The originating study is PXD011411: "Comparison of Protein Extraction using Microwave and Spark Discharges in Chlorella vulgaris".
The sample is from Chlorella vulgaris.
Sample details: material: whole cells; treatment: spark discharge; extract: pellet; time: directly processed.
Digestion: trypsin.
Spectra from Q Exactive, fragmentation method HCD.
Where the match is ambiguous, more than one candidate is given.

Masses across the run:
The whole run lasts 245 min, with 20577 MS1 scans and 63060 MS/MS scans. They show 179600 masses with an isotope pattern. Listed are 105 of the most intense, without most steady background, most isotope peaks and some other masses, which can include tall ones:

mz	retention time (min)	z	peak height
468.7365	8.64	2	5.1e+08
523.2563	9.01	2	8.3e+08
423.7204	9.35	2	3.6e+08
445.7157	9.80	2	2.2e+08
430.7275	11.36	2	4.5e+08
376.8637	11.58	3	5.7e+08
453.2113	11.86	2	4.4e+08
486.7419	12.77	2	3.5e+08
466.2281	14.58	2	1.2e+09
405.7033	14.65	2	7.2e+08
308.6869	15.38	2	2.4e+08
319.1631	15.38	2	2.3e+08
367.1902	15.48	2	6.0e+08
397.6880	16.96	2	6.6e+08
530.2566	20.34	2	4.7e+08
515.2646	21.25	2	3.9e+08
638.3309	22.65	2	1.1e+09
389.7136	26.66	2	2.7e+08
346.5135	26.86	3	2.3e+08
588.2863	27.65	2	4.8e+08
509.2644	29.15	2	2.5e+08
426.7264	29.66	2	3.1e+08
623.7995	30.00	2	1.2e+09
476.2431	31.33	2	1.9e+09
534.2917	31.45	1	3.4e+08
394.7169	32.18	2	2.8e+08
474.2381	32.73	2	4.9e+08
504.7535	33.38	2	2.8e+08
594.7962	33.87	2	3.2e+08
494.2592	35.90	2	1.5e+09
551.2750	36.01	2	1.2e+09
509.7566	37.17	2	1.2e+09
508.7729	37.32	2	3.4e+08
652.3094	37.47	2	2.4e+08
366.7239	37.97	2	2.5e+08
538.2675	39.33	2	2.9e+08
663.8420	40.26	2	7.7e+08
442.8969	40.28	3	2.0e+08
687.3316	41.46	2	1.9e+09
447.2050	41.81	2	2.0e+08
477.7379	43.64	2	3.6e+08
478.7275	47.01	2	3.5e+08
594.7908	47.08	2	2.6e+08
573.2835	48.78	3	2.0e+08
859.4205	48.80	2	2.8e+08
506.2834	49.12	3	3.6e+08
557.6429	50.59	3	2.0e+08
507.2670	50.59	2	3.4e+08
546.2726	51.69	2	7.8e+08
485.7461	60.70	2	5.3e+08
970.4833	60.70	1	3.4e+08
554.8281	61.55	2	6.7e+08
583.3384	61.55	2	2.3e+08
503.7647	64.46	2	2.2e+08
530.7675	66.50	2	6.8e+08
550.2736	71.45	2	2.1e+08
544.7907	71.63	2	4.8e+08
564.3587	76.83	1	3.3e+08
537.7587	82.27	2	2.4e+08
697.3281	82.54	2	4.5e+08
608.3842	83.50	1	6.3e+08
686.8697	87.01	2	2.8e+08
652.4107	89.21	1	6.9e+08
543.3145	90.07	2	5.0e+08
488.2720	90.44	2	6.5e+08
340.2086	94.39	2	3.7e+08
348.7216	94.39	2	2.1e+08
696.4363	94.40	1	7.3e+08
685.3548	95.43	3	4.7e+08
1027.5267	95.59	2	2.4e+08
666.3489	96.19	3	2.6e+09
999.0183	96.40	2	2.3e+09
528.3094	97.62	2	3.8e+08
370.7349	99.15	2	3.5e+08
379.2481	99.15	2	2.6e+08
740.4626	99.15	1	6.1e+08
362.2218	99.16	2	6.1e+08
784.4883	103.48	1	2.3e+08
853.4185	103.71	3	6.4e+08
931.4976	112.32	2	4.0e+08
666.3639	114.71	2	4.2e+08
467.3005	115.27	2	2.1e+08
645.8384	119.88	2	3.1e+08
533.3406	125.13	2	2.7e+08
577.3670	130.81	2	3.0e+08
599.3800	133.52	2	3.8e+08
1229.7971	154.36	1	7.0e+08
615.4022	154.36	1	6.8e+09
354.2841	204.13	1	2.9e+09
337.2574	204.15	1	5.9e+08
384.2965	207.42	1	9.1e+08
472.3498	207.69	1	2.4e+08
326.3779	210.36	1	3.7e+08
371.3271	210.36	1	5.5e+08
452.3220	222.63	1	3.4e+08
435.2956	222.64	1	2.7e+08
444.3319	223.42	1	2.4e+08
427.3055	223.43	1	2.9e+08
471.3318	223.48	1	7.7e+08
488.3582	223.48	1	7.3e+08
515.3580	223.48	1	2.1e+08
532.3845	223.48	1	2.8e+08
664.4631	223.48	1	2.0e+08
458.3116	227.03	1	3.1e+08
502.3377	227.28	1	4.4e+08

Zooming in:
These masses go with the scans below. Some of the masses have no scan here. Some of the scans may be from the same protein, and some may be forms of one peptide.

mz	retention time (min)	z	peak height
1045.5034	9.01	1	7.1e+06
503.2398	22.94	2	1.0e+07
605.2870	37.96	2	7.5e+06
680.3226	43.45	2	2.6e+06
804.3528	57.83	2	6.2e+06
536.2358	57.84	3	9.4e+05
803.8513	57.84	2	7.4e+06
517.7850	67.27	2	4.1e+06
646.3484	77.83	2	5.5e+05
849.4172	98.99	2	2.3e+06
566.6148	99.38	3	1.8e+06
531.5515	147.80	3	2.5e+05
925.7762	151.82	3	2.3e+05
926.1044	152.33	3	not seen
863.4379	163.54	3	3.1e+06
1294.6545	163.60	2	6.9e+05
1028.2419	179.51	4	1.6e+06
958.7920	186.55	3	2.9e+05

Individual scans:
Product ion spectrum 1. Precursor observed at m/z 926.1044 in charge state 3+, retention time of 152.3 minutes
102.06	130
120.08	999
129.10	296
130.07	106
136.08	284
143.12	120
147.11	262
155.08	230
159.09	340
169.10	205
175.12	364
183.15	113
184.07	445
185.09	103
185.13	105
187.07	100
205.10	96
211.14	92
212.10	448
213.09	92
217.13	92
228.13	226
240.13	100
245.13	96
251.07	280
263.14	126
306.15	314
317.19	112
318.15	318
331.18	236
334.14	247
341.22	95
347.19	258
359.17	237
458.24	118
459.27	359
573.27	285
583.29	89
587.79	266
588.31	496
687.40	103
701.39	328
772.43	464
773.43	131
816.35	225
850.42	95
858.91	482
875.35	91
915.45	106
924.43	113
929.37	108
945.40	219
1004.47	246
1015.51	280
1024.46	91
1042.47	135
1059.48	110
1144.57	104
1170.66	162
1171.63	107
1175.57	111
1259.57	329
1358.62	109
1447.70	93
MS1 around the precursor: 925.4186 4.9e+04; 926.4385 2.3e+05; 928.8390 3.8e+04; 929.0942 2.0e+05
Peak assignments: 175.12 (y1 +R), 317.19 (y3 +AA), 459.27 (y5 +AA), 588.31 (y6 +E), 701.39 (y7 +L), 772.43 (y8 +A), 1015.51 (y10 +NE), 1144.57 (y11 +E), 1259.57 (y12 +D), 858.91 (y17++), 915.45 (y18++ +L), 875.35 (b8), 1059.48 (b10 +AL), 929.37 (b9-NH3), 1042.47 (b10-NH3), 212.10 (int(PGG)), 359.17 (int(PGGF)), 458.24 (int(SWAL)), 573.27 (int(PGGFVD)), 102.06 (E immonium), 120.08 (F immonium), 159.09 (W immonium)
Putative IDs:
#1 NDPFAGSWALPGGFVDENEALEAAAAR as its M+1 isotope - 90%

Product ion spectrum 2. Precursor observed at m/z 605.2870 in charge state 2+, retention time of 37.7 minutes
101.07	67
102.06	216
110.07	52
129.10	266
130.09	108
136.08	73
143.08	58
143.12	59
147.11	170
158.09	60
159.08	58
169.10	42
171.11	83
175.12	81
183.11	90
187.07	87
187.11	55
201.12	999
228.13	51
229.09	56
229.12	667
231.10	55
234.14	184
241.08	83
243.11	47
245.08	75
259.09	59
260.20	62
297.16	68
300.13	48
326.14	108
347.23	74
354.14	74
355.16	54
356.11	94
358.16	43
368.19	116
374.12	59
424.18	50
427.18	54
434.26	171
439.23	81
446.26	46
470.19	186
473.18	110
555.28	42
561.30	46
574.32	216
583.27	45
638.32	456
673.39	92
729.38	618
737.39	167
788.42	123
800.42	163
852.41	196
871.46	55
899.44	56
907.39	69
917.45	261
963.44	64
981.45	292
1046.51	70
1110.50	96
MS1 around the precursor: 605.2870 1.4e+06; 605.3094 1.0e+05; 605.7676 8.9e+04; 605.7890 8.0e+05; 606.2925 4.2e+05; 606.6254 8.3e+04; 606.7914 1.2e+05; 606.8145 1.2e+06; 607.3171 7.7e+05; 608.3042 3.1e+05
Peak assignments: 147.11 (y1 +K), 234.14 (y2 +S), 347.23 (y3 +L), 434.26 (y4 +S), 638.32 (y6 +GM(ox)), 737.39 (y7 +V), 852.41 (y8 +D), 981.45 (y9 +E), 1110.50 (y10 +E), 229.12 (b2 +VE), 358.16 (b3 +E), 473.18 (b4 +D), 129.10 (y1-H2O), 130.09 (y1-NH3), 574.32 (y6-CH4SO), 788.42 (y8-CH4SO), 917.45 (y9-CH4SO), 963.44 (y9-H2O), 1046.51 (y10-CH4SO), 201.12 (a2), 231.10 (int(EE-CO)), 241.08 (int(EE-H2O)), 245.08 (int(ED)), 259.09 (int(EE)), 356.11 (int(EED-H2O)), 374.12 (int(EED)), 102.06 (E immonium)
Putative IDs:
#1 VEEDVGM(ox)SLSK - 99%

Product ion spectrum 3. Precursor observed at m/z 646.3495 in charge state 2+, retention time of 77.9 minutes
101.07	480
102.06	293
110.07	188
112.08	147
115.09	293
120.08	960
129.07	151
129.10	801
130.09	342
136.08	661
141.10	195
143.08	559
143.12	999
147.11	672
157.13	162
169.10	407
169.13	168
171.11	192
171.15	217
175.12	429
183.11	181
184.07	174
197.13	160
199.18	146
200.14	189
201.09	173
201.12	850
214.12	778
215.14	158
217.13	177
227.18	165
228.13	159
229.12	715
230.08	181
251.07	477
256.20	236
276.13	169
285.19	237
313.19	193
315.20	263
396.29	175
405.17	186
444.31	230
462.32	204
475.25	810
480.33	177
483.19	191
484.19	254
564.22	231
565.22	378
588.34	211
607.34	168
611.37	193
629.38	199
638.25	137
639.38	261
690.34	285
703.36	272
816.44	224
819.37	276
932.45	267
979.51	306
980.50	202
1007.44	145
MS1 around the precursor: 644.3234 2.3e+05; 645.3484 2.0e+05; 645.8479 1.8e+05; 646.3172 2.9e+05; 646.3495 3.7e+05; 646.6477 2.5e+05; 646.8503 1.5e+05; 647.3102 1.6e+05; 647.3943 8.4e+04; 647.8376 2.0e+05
Peak assignments: 147.11 (y1 +K), 475.25 (y5), 588.34 (y6 +L), 703.36 (y7 +D), 979.51 (y9 +YI), 143.08 (b2 +AA), 214.12 (b3 +A), 313.19 (b4 +V), 129.10 (y1-H2O), 130.09 (y1-NH3), 115.09 (a2), 285.19 (a4), 136.08 (Y immonium)
Putative IDs:
#1 AAAVYIDLPGSSK - 99%

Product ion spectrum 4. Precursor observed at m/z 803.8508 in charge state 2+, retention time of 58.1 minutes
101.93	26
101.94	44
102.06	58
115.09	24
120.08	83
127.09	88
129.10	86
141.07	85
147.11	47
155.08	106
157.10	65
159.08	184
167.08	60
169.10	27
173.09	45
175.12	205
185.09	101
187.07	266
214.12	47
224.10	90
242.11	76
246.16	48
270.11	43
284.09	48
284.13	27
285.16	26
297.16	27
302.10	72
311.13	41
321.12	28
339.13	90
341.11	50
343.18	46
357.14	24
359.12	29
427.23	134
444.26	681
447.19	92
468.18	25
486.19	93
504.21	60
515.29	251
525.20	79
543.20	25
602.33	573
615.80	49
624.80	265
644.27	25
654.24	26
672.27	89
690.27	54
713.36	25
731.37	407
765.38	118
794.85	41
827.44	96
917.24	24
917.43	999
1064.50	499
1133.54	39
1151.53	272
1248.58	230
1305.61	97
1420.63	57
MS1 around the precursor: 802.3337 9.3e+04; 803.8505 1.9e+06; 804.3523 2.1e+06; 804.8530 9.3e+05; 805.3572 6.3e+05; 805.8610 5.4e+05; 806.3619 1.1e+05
Peak assignments: 175.12 (y1 +R), 246.16 (y2 +A), 444.26 (y4 +PT), 515.29 (y5 +A), 602.33 (y6 +S), 731.37 (y7 +E), 917.43 (y9 +DA), 1064.50 (y10 +F), 1151.53 (y11 +S), 1248.58 (y12 +P), 624.80 (y12++), 1305.61 (y13 +G), 1420.63 (y14 +D), 187.07 (b2 +GE), 302.10 (b3 +D), 359.12 (b4 +G), 543.20 (b6 +PS), 690.27 (b7 +F), 427.23 (y4-NH3), 713.36 (y7-H2O), 284.09 (b3-H2O), 341.11 (b4-H2O), 525.20 (b6-H2O), 159.08 (a2), 794.85 (precursor-H2O++), 127.09 (int(GP-CO)), 155.08 (int(GP)), 157.10 (int(PS-CO)), 167.08 (int(PS-H2O)), 169.10 (int(AP)), 173.09 (int(TA)), 185.09 (int(PS)), 224.10 (int(GPS-H2O)), 242.11 (int(GPS)), 270.11 (int(DGP)), 357.14 (int(DGPS)), 447.19 (int(PSFD)), 102.06 (E immonium), 120.08 (F immonium)
Putative IDs:
#1 GEDGPSFDAESAPTAR - 99%

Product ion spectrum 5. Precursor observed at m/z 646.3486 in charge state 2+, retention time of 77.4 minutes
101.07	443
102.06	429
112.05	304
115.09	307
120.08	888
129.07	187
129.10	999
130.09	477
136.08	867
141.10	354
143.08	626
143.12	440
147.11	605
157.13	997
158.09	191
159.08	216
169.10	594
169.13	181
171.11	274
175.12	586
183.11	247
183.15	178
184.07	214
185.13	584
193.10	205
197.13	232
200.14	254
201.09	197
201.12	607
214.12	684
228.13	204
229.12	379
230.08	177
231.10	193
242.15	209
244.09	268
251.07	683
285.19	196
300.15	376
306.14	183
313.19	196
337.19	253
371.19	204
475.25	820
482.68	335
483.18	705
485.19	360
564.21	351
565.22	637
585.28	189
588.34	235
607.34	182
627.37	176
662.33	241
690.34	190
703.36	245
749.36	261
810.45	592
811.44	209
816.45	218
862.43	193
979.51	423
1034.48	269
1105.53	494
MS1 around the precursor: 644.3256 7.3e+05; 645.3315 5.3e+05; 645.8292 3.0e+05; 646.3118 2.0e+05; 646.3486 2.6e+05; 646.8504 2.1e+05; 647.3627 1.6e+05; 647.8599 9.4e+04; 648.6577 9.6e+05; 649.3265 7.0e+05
The same precursor as scan 3. The peaks in common include scan 3's b2, b3, b4, y1, y5, y6, y7 and y9.
Peak assignments: 147.11 (y1 +K), 475.25 (y5), 588.34 (y6 +L), 703.36 (y7 +D), 816.45 (y8 +I), 979.51 (y9 +Y), 143.08 (b2 +AA), 214.12 (b3 +A), 313.19 (b4 +V), 129.10 (y1-H2O), 130.09 (y1-NH3), 115.09 (a2), 285.19 (a4), 242.15 (int(AAV)), 136.08 (Y immonium)
Putative IDs:
#1 AAAVYIDLPGSSK - 99%

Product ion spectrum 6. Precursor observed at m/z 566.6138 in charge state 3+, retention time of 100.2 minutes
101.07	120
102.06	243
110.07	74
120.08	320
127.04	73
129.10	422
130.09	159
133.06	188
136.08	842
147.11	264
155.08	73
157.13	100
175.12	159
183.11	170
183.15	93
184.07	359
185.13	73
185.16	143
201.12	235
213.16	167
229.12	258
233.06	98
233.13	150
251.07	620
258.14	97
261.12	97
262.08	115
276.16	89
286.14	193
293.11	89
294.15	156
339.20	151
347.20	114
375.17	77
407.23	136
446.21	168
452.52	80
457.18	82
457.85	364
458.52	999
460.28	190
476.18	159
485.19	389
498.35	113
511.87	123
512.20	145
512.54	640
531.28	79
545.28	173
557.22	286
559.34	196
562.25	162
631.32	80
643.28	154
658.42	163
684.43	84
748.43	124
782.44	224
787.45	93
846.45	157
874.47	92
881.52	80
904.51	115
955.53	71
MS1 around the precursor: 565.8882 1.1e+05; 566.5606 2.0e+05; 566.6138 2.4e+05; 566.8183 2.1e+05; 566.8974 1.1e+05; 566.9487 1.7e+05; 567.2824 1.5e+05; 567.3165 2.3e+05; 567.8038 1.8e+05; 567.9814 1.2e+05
Peak assignments: 147.11 (y1 +K), 276.16 (y2 +E), 347.20 (y3 +A), 460.28 (y4 +L), 559.34 (y5 +V), 658.42 (y6 +V), 787.45 (y7 +E), 129.10 (y1-H2O), 130.09 (y1-NH3), 258.14 (y2-H2O), 531.28 (y9-H2O++), 101.07 (a1), 102.06 (E immonium), 136.08 (Y immonium)
Putative IDs:
#1 QM(ox)TLEEYEVVLAEK - 99%

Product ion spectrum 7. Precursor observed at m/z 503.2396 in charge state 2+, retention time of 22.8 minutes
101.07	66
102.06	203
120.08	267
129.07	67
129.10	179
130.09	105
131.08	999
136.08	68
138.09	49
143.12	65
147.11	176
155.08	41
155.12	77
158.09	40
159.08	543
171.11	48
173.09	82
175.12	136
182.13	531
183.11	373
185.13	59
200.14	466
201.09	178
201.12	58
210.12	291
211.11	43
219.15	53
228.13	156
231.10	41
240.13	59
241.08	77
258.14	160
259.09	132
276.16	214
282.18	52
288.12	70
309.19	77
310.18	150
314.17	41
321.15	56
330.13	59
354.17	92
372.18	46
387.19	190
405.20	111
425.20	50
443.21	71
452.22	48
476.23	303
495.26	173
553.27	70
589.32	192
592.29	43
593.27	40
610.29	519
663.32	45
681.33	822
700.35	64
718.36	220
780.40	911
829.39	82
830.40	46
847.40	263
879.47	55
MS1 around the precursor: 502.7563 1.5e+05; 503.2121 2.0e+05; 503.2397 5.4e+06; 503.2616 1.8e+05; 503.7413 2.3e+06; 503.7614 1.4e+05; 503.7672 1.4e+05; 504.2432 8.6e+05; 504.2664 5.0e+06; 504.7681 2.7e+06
Peak assignments: 147.11 (y1 +K), 276.16 (y2 +E), 405.20 (y3 +E), 476.23 (y4 +A), 589.32 (y5 +L), 718.36 (y6 +E), 847.40 (y7 +E), 159.08 (b2 +SA), 288.12 (b3 +E), 129.10 (y1-H2O), 130.09 (y1-NH3), 258.14 (y2-H2O), 387.19 (y3-H2O), 700.35 (y6-H2O), 829.39 (y7-H2O), 131.08 (a2), 314.17 (int(ELA)), 330.13 (int(AEE)), 443.21 (int(AEEL)), 102.06 (E immonium)
Putative IDs:
#1 SAEELAEEK - 99%

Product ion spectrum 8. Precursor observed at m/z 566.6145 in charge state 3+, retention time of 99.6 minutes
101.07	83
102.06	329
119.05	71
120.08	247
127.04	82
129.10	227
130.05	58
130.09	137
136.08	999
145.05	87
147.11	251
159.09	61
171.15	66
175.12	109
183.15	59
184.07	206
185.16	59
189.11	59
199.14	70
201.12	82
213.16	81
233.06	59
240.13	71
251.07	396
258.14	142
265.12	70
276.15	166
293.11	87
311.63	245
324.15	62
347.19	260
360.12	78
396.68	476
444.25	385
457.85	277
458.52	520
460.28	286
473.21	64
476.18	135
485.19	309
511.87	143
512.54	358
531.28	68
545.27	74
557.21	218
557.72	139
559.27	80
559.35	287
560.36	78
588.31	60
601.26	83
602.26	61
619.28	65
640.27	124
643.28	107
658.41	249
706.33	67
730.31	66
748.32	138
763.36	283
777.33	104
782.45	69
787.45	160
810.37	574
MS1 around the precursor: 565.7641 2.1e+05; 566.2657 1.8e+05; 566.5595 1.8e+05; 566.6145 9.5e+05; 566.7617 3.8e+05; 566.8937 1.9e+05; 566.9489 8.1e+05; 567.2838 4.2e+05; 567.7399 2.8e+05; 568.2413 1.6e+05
The same precursor as scan 6. Shared peaks include scan 6's y1, y2, y3, y4, y5, y6 and y7.
Peak assignments: 147.11 (y1 +K), 276.15 (y2 +E), 347.19 (y3 +A), 460.28 (y4 +L), 559.35 (y5 +V), 658.41 (y6 +V), 787.45 (y7 +E), 619.28 (b5), 748.32 (b6 +E), 129.10 (y1-H2O), 130.09 (y1-NH3), 258.14 (y2-H2O), 531.28 (y9-H2O++), 360.12 (b3-NH3), 473.21 (b4-NH3), 601.26 (b5-H2O), 730.31 (b6-H2O), 101.07 (a1), 102.06 (E immonium), 136.08 (Y immonium)
Putative IDs:
#1 QM(ox)TLEEYEVVLAEK - 99%

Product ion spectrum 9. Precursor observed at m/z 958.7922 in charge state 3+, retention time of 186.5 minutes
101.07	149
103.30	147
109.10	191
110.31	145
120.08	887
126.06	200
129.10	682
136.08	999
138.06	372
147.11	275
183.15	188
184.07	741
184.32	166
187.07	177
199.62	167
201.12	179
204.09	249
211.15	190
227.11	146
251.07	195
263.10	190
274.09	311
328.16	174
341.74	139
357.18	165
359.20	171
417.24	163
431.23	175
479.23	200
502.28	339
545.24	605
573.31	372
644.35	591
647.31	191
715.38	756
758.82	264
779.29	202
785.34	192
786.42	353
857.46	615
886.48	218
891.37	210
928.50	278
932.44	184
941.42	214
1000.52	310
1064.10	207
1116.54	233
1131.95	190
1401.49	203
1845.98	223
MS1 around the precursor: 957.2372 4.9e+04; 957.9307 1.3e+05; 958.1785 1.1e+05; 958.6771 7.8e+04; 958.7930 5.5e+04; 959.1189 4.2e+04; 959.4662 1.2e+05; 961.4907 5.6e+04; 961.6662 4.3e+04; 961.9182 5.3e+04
Peak assignments: 431.23 (y3 +QQR), 502.28 (y4 +A), 573.31 (y5 +A), 644.35 (y6 +A), 715.38 (y7 +A), 786.42 (y8 +A), 857.46 (y9 +A), 928.50 (y10 +A), 263.10 (b2 +DF), 891.37 (b8), 101.07 (Q immonium), 120.08 (F immonium)
Putative IDs:
#1 DFADEAELIDDAEQQALAAAAAAAAQQR as its M+1 isotope - 90%

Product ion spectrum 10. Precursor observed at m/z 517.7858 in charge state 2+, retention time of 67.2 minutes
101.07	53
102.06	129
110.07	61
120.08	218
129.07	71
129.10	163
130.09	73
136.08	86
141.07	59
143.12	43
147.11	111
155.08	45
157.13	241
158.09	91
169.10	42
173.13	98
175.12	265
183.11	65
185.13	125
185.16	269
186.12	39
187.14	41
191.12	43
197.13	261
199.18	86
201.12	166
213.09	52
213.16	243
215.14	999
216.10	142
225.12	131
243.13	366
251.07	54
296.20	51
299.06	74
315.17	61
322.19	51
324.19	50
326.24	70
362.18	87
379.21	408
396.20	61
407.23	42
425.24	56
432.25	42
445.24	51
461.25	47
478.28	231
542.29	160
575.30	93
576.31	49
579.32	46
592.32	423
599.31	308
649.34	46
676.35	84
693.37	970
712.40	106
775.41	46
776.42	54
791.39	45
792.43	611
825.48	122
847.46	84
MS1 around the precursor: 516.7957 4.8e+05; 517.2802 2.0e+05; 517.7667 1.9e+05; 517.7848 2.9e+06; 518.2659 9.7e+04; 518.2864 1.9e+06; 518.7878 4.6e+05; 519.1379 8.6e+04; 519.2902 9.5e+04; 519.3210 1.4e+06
Peak assignments: 175.12 (y1 +R), 322.19 (y2 +F), 379.21 (y3 +G), 478.28 (y4 +V), 592.32 (y5 +N), 693.37 (y6 +T), 792.43 (y7 +V), 243.13 (b2 +EL), 158.09 (y1-NH3), 362.18 (y3-NH3), 461.25 (y4-NH3), 575.30 (y5-NH3), 676.35 (y6-NH3), 775.41 (y7-NH3), 225.12 (b2-H2O), 324.19 (b3-H2O), 425.24 (b4-H2O), 102.06 (a1), 215.14 (a2), 173.13 (int(VT-CO)), 183.11 (int(VT-H2O)), 185.16 (int(LV-CO)), 201.12 (int(VT)), 213.16 (int(LV)), 216.10 (int(TN)), 315.17 (int(VTN)), 120.08 (F immonium)
Putative IDs:
#1 ELVTNVGFR - 99%

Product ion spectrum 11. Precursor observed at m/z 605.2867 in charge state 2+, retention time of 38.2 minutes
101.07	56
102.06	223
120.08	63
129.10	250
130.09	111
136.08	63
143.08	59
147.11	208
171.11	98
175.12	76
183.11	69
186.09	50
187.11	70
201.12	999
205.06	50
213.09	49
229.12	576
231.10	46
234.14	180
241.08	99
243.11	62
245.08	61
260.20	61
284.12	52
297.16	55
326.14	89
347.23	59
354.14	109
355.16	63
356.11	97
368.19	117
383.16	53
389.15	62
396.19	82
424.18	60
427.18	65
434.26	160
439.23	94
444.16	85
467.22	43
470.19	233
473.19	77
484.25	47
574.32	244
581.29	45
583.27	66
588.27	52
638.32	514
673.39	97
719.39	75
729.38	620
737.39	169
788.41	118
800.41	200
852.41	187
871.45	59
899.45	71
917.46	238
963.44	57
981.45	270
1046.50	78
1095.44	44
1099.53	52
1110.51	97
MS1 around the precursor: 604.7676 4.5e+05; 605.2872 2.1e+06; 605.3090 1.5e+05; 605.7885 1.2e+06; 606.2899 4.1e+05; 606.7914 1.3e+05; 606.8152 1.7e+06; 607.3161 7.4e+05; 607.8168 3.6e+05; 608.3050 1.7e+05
The same precursor as scan 2. Shared peaks include scan 2's y1, y2, y3, y4, y6, y7, y8 and y9.
Peak assignments: 147.11 (y1 +K), 234.14 (y2 +S), 347.23 (y3 +L), 434.26 (y4 +S), 581.29 (y5 +M(ox)), 638.32 (y6 +G), 737.39 (y7 +V), 852.41 (y8 +D), 981.45 (y9 +E), 229.12 (b2 +VE), 473.19 (b4 +ED), 129.10 (y1-H2O), 130.09 (y1-NH3), 574.32 (y6-CH4SO), 673.39 (y7-CH4SO), 788.41 (y8-CH4SO), 917.46 (y9-CH4SO), 963.44 (y9-H2O), 1046.50 (y10-CH4SO), 201.12 (a2), 205.06 (int(GM(ox))), 245.08 (int(ED)), 102.06 (E immonium)
Putative IDs:
#1 VEEDVGM(ox)SLSK - 99%

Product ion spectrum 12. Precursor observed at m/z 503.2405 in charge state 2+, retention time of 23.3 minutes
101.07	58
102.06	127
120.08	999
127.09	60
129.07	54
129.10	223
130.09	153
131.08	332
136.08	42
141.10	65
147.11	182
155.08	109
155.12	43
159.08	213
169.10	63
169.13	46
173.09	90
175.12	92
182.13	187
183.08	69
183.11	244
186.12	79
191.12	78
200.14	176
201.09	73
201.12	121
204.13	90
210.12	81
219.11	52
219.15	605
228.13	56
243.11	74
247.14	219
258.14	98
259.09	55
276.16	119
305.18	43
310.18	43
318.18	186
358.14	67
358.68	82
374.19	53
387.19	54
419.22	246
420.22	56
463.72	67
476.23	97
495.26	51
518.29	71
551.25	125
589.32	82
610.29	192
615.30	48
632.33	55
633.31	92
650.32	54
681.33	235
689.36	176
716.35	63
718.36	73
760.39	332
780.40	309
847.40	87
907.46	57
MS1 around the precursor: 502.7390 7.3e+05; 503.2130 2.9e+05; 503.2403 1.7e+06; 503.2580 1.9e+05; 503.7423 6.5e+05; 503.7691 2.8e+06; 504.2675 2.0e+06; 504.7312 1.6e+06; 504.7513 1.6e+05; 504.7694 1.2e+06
Same precursor as scan 7. Shared peaks include scan 7's b2, y1, y2, y4, y5, y6 and y7.
Peak assignments: 147.11 (y1 +K), 276.16 (y2 +E), 476.23 (y4 +AE), 589.32 (y5 +L), 718.36 (y6 +E), 847.40 (y7 +E), 159.08 (b2 +SA), 129.10 (y1-H2O), 130.09 (y1-NH3), 258.14 (y2-H2O), 387.19 (y3-H2O), 131.08 (a2), 102.06 (E immonium)
Putative IDs:
#1 SAEELAEEK - 99%

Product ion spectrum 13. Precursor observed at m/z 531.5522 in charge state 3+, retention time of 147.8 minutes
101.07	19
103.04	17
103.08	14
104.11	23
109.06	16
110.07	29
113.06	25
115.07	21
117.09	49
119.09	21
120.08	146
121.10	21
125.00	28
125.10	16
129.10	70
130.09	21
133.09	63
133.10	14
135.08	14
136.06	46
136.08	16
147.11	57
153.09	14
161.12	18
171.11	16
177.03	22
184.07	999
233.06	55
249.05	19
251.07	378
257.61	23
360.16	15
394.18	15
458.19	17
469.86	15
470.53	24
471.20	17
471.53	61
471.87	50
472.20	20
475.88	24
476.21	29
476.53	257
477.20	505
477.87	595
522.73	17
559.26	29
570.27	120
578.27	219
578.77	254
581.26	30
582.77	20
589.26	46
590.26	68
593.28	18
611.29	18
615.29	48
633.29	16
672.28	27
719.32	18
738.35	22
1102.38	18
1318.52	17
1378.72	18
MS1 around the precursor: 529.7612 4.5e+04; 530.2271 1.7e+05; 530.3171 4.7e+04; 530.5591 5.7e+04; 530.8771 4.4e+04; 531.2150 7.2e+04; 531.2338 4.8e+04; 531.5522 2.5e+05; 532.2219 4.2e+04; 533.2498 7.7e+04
Peak assignments: nothing assigned
Putative IDs: no reliable match

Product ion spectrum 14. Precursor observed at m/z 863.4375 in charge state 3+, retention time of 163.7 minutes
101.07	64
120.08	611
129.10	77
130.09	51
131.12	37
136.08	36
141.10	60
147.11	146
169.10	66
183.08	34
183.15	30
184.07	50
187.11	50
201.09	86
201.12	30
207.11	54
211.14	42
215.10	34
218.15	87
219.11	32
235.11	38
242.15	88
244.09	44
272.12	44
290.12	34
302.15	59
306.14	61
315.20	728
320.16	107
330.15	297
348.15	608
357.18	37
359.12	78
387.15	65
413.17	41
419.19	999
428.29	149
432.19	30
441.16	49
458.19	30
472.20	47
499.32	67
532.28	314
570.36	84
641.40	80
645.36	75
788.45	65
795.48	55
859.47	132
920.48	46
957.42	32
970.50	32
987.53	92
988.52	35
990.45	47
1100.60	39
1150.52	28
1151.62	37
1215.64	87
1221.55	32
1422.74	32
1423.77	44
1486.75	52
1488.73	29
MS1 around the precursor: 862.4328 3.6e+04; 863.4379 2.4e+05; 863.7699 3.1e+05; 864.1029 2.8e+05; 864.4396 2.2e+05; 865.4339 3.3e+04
Peak assignments: 147.11 (y1 +K), 218.15 (y2 +A), 315.20 (y3 +P), 428.29 (y4 +L), 499.32 (y5 +A), 570.36 (y6 +A), 641.40 (y7 +A), 859.47 (y9 +AM(ox)), 987.53 (y10 +Q), 1215.64 (y12 +DL), 1486.75 (y15 +GDV), 201.09 (b2 +(ac)-AS), 348.15 (b3 +F), 419.19 (b4 +A), 532.28 (b5 +L), 645.36 (b6 +L), 129.10 (y1-H2O), 130.09 (y1-NH3), 201.12 (y2-NH3), 795.48 (y9-CH4SO), 970.50 (y10-NH3), 183.08 (b2-H2O), 330.15 (b3-H2O), 320.16 (a3), 141.10 (int(PA-CO)), 169.10 (int(PA)), 183.15 (int(LP-CO)), 187.11 (int(DV-CO)), 207.11 (int(SF-CO)), 211.14 (int(LP)), 215.10 (int(DV)), 219.11 (int(FA)), 235.11 (int(SF)), 242.15 (int(LQ)), 244.09 (int(QD)), 272.12 (int(DVG)), 290.12 (int(AM(ox)A)), 306.14 (int(SFA)), 357.18 (int(LQD)), 359.12 (int(QDD)), 387.15 (int(DDVG)), 458.19 (int(QDDV)), 101.07 (Q immonium), 120.08 (F immonium)
Putative IDs:
#1 (ac)-ASFALLQDDVGDVDLQAM(ox)AAALPAK - 99%

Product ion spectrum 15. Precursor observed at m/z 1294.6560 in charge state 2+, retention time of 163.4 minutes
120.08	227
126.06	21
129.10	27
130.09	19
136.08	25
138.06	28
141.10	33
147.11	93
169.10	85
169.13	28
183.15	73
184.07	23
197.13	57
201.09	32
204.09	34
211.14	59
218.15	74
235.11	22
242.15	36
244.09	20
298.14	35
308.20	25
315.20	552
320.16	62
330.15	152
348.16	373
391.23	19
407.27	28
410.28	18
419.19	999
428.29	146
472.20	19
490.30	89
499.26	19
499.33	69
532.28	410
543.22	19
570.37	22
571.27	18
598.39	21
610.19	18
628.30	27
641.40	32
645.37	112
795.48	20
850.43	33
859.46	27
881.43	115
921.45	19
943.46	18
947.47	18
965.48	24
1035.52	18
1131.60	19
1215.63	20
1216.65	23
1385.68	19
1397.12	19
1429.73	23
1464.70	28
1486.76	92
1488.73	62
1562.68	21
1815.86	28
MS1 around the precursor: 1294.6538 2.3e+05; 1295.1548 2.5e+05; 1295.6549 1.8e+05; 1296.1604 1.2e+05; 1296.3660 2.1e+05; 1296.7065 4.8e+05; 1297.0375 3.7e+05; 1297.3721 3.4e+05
Same neutral mass as scan 14, in a different charge state and at about the same time. Recurring here: scan 14's y2, y3, y4, y5, y6, y7, y12 and y15.
Peak assignments: 147.11 (y1 +K), 218.15 (y2 +A), 315.20 (y3 +P), 428.29 (y4 +L), 499.33 (y5 +A), 570.37 (y6 +A), 641.40 (y7 +A), 1215.63 (y12), 1429.73 (y14 +DV), 1486.76 (y15 +G), 201.09 (b2 +(ac)-AS), 348.16 (b3 +F), 419.19 (b4 +A), 532.28 (b5 +L), 645.37 (b6 +L), 129.10 (y1-H2O), 130.09 (y1-NH3), 410.28 (y4-H2O), 795.48 (y9-CH4SO), 330.15 (b3-H2O), 320.16 (a3), 141.10 (int(PA-CO)), 169.10 (int(PA)), 183.15 (int(LP-CO)), 211.14 (int(LP)), 235.11 (int(SF)), 242.15 (int(LQ)), 244.09 (int(QD)), 120.08 (F immonium)
Putative IDs:
#1 (ac)-ASFALLQDDVGDVDLQAM(ox)AAALPAK - 90%

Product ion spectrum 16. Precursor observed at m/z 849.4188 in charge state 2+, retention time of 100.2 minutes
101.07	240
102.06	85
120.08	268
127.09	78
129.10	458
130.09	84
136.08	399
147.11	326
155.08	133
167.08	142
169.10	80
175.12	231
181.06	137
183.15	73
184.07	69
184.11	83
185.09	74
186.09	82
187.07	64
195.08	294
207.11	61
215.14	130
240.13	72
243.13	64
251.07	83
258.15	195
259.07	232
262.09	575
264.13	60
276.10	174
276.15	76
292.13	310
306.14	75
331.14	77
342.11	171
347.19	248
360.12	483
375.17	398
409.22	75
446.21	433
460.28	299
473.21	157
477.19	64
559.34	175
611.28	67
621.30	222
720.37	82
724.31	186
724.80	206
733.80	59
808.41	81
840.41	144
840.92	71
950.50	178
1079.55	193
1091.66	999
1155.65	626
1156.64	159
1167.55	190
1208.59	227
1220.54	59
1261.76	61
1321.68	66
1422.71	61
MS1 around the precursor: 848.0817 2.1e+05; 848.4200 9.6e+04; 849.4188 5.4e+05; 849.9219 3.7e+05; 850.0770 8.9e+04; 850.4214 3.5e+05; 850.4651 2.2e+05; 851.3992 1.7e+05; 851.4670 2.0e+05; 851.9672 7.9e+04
Same neutral mass as scan 8, in a different charge state. Shared peaks include scan 8's y1, y2, y3, y4 and y5.
Peak assignments: 147.11 (y1 +K), 276.15 (y2 +E), 347.19 (y3 +A), 460.28 (y4 +L), 559.34 (y5 +V), 950.50 (y8 +YEV), 1079.55 (y9 +E), 1208.59 (y10 +E), 1321.68 (y11 +L), 276.10 (b2 +QM(ox)), 1422.71 (b12), 129.10 (y1-H2O), 130.09 (y1-NH3), 258.15 (y2-H2O), 259.07 (b2-NH3), 360.12 (b3-NH3), 473.21 (b4-NH3), 1220.54 (b10-H2O), 101.07 (a1), 840.41 (precursor-H2O++), 840.92 (precursor-NH3++), 102.06 (E immonium), 136.08 (Y immonium)
Putative IDs:
#1 QM(ox)TLEEYEVVLAEK - 99%

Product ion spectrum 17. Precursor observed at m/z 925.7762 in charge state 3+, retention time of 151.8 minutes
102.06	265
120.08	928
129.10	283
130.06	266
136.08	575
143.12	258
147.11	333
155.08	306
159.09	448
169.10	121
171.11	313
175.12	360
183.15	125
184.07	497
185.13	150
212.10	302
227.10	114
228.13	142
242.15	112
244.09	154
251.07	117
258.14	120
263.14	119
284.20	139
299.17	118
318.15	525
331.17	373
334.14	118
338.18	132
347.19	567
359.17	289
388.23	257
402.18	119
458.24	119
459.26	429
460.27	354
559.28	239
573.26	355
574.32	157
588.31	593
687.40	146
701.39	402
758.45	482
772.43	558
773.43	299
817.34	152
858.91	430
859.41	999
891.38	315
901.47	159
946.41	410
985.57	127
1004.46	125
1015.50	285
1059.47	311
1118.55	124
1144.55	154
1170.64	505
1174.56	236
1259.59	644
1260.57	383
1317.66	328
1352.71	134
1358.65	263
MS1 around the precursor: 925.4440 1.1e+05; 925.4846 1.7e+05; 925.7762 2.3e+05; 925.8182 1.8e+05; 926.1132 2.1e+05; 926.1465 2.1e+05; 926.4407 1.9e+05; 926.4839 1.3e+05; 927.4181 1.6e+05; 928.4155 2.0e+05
Peak assignments: 175.12 (y1 +R), 388.23 (y4 +AAA), 459.26 (y5 +A), 588.31 (y6 +E), 701.39 (y7 +L), 772.43 (y8 +A), 901.47 (y9 +E), 1015.50 (y10 +N), 1144.55 (y11 +E), 1259.59 (y12 +D), 1358.65 (y13 +V), 858.91 (y17++), 946.41 (b9), 1059.47 (b10 +L), 212.10 (int(PGG)), 359.17 (int(PGGF)), 402.18 (int(AGSW)), 458.24 (int(SWAL)), 573.26 (int(PGGFVD)), 102.06 (E immonium), 120.08 (F immonium), 159.09 (W immonium)
Putative IDs:
#1 NDPFAGSWALPGGFVDENEALEAAAAR - 99%

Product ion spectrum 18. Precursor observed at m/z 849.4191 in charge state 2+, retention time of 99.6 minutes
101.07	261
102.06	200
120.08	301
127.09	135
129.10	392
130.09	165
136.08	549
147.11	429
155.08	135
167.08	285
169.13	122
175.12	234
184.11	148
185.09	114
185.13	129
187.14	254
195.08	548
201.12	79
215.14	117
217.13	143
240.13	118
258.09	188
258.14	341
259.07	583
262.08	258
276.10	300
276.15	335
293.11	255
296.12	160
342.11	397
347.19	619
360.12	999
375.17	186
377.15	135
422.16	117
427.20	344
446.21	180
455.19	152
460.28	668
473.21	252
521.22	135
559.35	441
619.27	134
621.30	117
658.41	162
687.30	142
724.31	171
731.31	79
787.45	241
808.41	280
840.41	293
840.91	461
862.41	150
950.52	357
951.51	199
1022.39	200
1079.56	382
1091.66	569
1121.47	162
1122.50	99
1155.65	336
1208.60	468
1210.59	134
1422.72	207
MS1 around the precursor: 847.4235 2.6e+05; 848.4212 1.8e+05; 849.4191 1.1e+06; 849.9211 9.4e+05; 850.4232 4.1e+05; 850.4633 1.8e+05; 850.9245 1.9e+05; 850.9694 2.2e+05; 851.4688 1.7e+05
The same precursor as scan 16. Shared peaks include scan 16's y1, y2, y3, y4, y5, y8, y9 and y10.
Peak assignments: 147.11 (y1 +K), 276.15 (y2 +E), 347.19 (y3 +A), 460.28 (y4 +L), 559.35 (y5 +V), 658.41 (y6 +V), 787.45 (y7 +E), 950.52 (y8 +Y), 1079.56 (y9 +E), 1208.60 (y10 +E), 1422.72 (y12 +TL), 276.10 (b2 +QM(ox)), 377.15 (b3 +T), 619.27 (b5 +LE), 129.10 (y1-H2O), 130.09 (y1-NH3), 258.14 (y2-H2O), 258.09 (b2-H2O), 259.07 (b2-NH3), 360.12 (b3-NH3), 473.21 (b4-NH3), 1121.47 (b9-H2O), 101.07 (a1), 840.41 (precursor-H2O++), 840.91 (precursor-NH3++), 185.13 (int(LA)), 187.14 (int(TL-CO)), 215.14 (int(TL)), 293.11 (int(EY)), 422.16 (int(EEY)), 102.06 (E immonium), 136.08 (Y immonium)
Putative IDs:
#1 QM(ox)TLEEYEVVLAEK - 99%

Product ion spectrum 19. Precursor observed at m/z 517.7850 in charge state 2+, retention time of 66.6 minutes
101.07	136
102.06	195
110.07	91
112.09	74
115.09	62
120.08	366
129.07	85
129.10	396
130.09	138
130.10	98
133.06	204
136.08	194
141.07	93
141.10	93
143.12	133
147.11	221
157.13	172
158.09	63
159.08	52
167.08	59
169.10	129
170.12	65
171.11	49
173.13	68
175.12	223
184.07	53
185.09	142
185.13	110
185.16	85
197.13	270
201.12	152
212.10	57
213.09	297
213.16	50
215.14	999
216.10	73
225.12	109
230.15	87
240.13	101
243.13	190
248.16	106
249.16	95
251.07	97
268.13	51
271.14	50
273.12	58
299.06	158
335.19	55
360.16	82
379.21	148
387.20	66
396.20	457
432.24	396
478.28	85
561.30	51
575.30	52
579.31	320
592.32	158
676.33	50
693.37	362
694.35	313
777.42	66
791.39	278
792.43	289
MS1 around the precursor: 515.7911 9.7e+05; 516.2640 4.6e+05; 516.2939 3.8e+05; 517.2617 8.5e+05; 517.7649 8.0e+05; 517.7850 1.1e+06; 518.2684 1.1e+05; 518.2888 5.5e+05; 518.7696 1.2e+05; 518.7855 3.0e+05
The same precursor as scan 10. The peaks in common include that scan's b2, y1, y3, y4, y5 and y6.
Peak assignments: 175.12 (y1 +R), 379.21 (y3 +GF), 478.28 (y4 +V), 592.32 (y5 +N), 693.37 (y6 +T), 243.13 (b2 +EL), 158.09 (y1-NH3), 575.30 (y5-NH3), 225.12 (b2-H2O), 102.06 (a1), 215.14 (a2), 271.14 (int(NVG)), 112.09 (R-NH3 immonium), 120.08 (F immonium)
Putative IDs:
#1 ELVTNVGFR - 99%

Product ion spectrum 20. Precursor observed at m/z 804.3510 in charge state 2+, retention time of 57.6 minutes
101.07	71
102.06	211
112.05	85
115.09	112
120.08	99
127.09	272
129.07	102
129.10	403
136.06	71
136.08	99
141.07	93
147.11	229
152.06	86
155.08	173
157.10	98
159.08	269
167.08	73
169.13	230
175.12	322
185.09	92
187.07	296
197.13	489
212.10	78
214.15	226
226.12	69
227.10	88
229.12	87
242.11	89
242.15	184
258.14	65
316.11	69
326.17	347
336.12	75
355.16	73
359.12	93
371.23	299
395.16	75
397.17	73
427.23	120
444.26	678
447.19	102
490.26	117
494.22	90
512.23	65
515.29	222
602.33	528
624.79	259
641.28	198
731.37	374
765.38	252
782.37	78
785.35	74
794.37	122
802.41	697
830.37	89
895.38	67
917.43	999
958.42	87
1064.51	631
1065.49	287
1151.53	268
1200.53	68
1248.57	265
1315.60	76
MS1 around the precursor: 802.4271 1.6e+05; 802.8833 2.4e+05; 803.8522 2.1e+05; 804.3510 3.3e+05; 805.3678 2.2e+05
Peak assignments: 175.12 (y1 +R), 444.26 (y4 +PTA), 515.29 (y5 +A), 602.33 (y6 +S), 731.37 (y7 +E), 802.41 (y8 +A), 917.43 (y9 +D), 1064.51 (y10 +F), 1151.53 (y11 +S), 1248.57 (y12 +P), 624.79 (y12++), 187.07 (b2 +GE), 359.12 (b4 +DG), 427.23 (y4-NH3), 159.08 (a2), 127.09 (int(GP-CO)), 155.08 (int(GP)), 157.10 (int(PS-CO)), 167.08 (int(PS-H2O)), 185.09 (int(PS)), 242.11 (int(GPS)), 316.11 (int(DAE)), 447.19 (int(PSFD)), 102.06 (E immonium), 120.08 (F immonium)
Putative IDs:
#1 GEDGPSFDAESAPTAR as its M+1 isotope - 99%

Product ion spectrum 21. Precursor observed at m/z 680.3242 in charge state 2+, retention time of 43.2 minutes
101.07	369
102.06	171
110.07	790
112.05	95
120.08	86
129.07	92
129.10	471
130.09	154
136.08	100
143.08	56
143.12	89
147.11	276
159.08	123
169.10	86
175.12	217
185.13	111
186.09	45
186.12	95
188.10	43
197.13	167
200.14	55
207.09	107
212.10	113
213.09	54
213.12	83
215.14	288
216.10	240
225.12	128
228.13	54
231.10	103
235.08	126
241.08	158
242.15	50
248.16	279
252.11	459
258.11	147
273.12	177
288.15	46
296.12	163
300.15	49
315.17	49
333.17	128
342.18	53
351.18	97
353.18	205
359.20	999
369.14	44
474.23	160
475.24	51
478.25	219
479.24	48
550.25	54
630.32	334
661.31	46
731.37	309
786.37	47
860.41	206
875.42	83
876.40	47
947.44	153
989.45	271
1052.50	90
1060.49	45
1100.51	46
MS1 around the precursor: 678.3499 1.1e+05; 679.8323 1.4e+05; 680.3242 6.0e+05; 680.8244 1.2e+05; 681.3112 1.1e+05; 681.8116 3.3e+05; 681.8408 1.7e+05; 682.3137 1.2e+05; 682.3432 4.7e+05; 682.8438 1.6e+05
Peak assignments: 175.12 (y1 +R), 359.20 (y3 +PS), 474.23 (y4 +D), 630.32 (y6 +GV), 731.37 (y7 +T), 860.41 (y8 +E), 989.45 (y9 +E), 342.18 (y3-NH3), 550.25 (y10-H2O++), 225.12 (b2-H2O), 353.18 (b3-H2O), 102.06 (a1), 215.14 (a2), 101.07 (Q immonium)
Putative IDs:
#1 ELQEETGVDPSR - 99%

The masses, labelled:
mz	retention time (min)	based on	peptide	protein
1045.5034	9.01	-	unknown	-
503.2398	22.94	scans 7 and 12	SAEELAEEK	Hyaluronan/mRNA-binding protein domain-containing protein (A0A9D4TGA8)
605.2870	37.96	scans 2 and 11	VEEDVGM(ox)SLSK	Hyaluronan/mRNA-binding protein domain-containing protein (A0A9D4TGA8)
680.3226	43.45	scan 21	ELQEETGVDPSR	Nudix hydrolase domain-containing protein (A0A9D4TPM5)
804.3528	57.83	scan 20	GEDGPSFDAESAPTAR as its M+1 isotope	Hyaluronan/mRNA-binding protein domain-containing protein (A0A9D4TGA8)
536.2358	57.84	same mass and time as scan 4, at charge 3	GEDGPSFDAESAPTAR	Hyaluronan/mRNA-binding protein domain-containing protein (A0A9D4TGA8)
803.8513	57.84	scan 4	GEDGPSFDAESAPTAR	Hyaluronan/mRNA-binding protein domain-containing protein (A0A9D4TGA8)
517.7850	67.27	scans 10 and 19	ELVTNVGFR	Hyaluronan/mRNA-binding protein domain-containing protein (A0A9D4TGA8)
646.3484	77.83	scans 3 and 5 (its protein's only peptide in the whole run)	AAAVYIDLPGSSK	OCRE domain-containing protein (A0A9D4TMR6) (rests on one peptide)
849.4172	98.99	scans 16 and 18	QM(ox)TLEEYEVVLAEK	Hyaluronan/mRNA-binding protein domain-containing protein (A0A9D4TGA8)
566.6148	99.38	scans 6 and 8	QM(ox)TLEEYEVVLAEK	Hyaluronan/mRNA-binding protein domain-containing protein (A0A9D4TGA8)
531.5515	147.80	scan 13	unknown	-
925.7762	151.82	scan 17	NDPFAGSWALPGGFVDENEALEAAAAR	Nudix hydrolase domain-containing protein (A0A9D4TPM5)
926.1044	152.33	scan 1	NDPFAGSWALPGGFVDENEALEAAAAR as its M+1 isotope	Nudix hydrolase domain-containing protein (A0A9D4TPM5)
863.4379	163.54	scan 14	(ac)-ASFALLQDDVGDVDLQAM(ox)AAALPAK	Hyaluronan/mRNA-binding protein domain-containing protein (A0A9D4TGA8)
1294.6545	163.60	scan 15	(ac)-ASFALLQDDVGDVDLQAM(ox)AAALPAK	Hyaluronan/mRNA-binding protein domain-containing protein (A0A9D4TGA8)
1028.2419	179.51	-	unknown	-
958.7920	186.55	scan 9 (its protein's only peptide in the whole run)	DFADEAELIDDAEQQALAAAAAAAAQQR as its M+1 isotope	Transcription initiation factor TFIID subunit 1 (A0A9D4TR74) (rests on one peptide)

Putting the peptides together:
- Scans 1, 17 and 21: 2 peptides of Nudix hydrolase domain-containing protein (D9Q98_005024, A0A9D4TPM5). These scans cover residues 38-76 of its 197 residues.
- Scans 2, 4, 6, 7, 8, 10, 11, 12, 14, 15, 16, 18, 19 and 20: 6 peptides of Hyaluronan/mRNA-binding protein domain-containing protein (D9Q98_008216, A0A9D4TGA8). These scans cover residues 2-26, 74-89, 179-201, 229-239 and 259-267 of its 363 residues.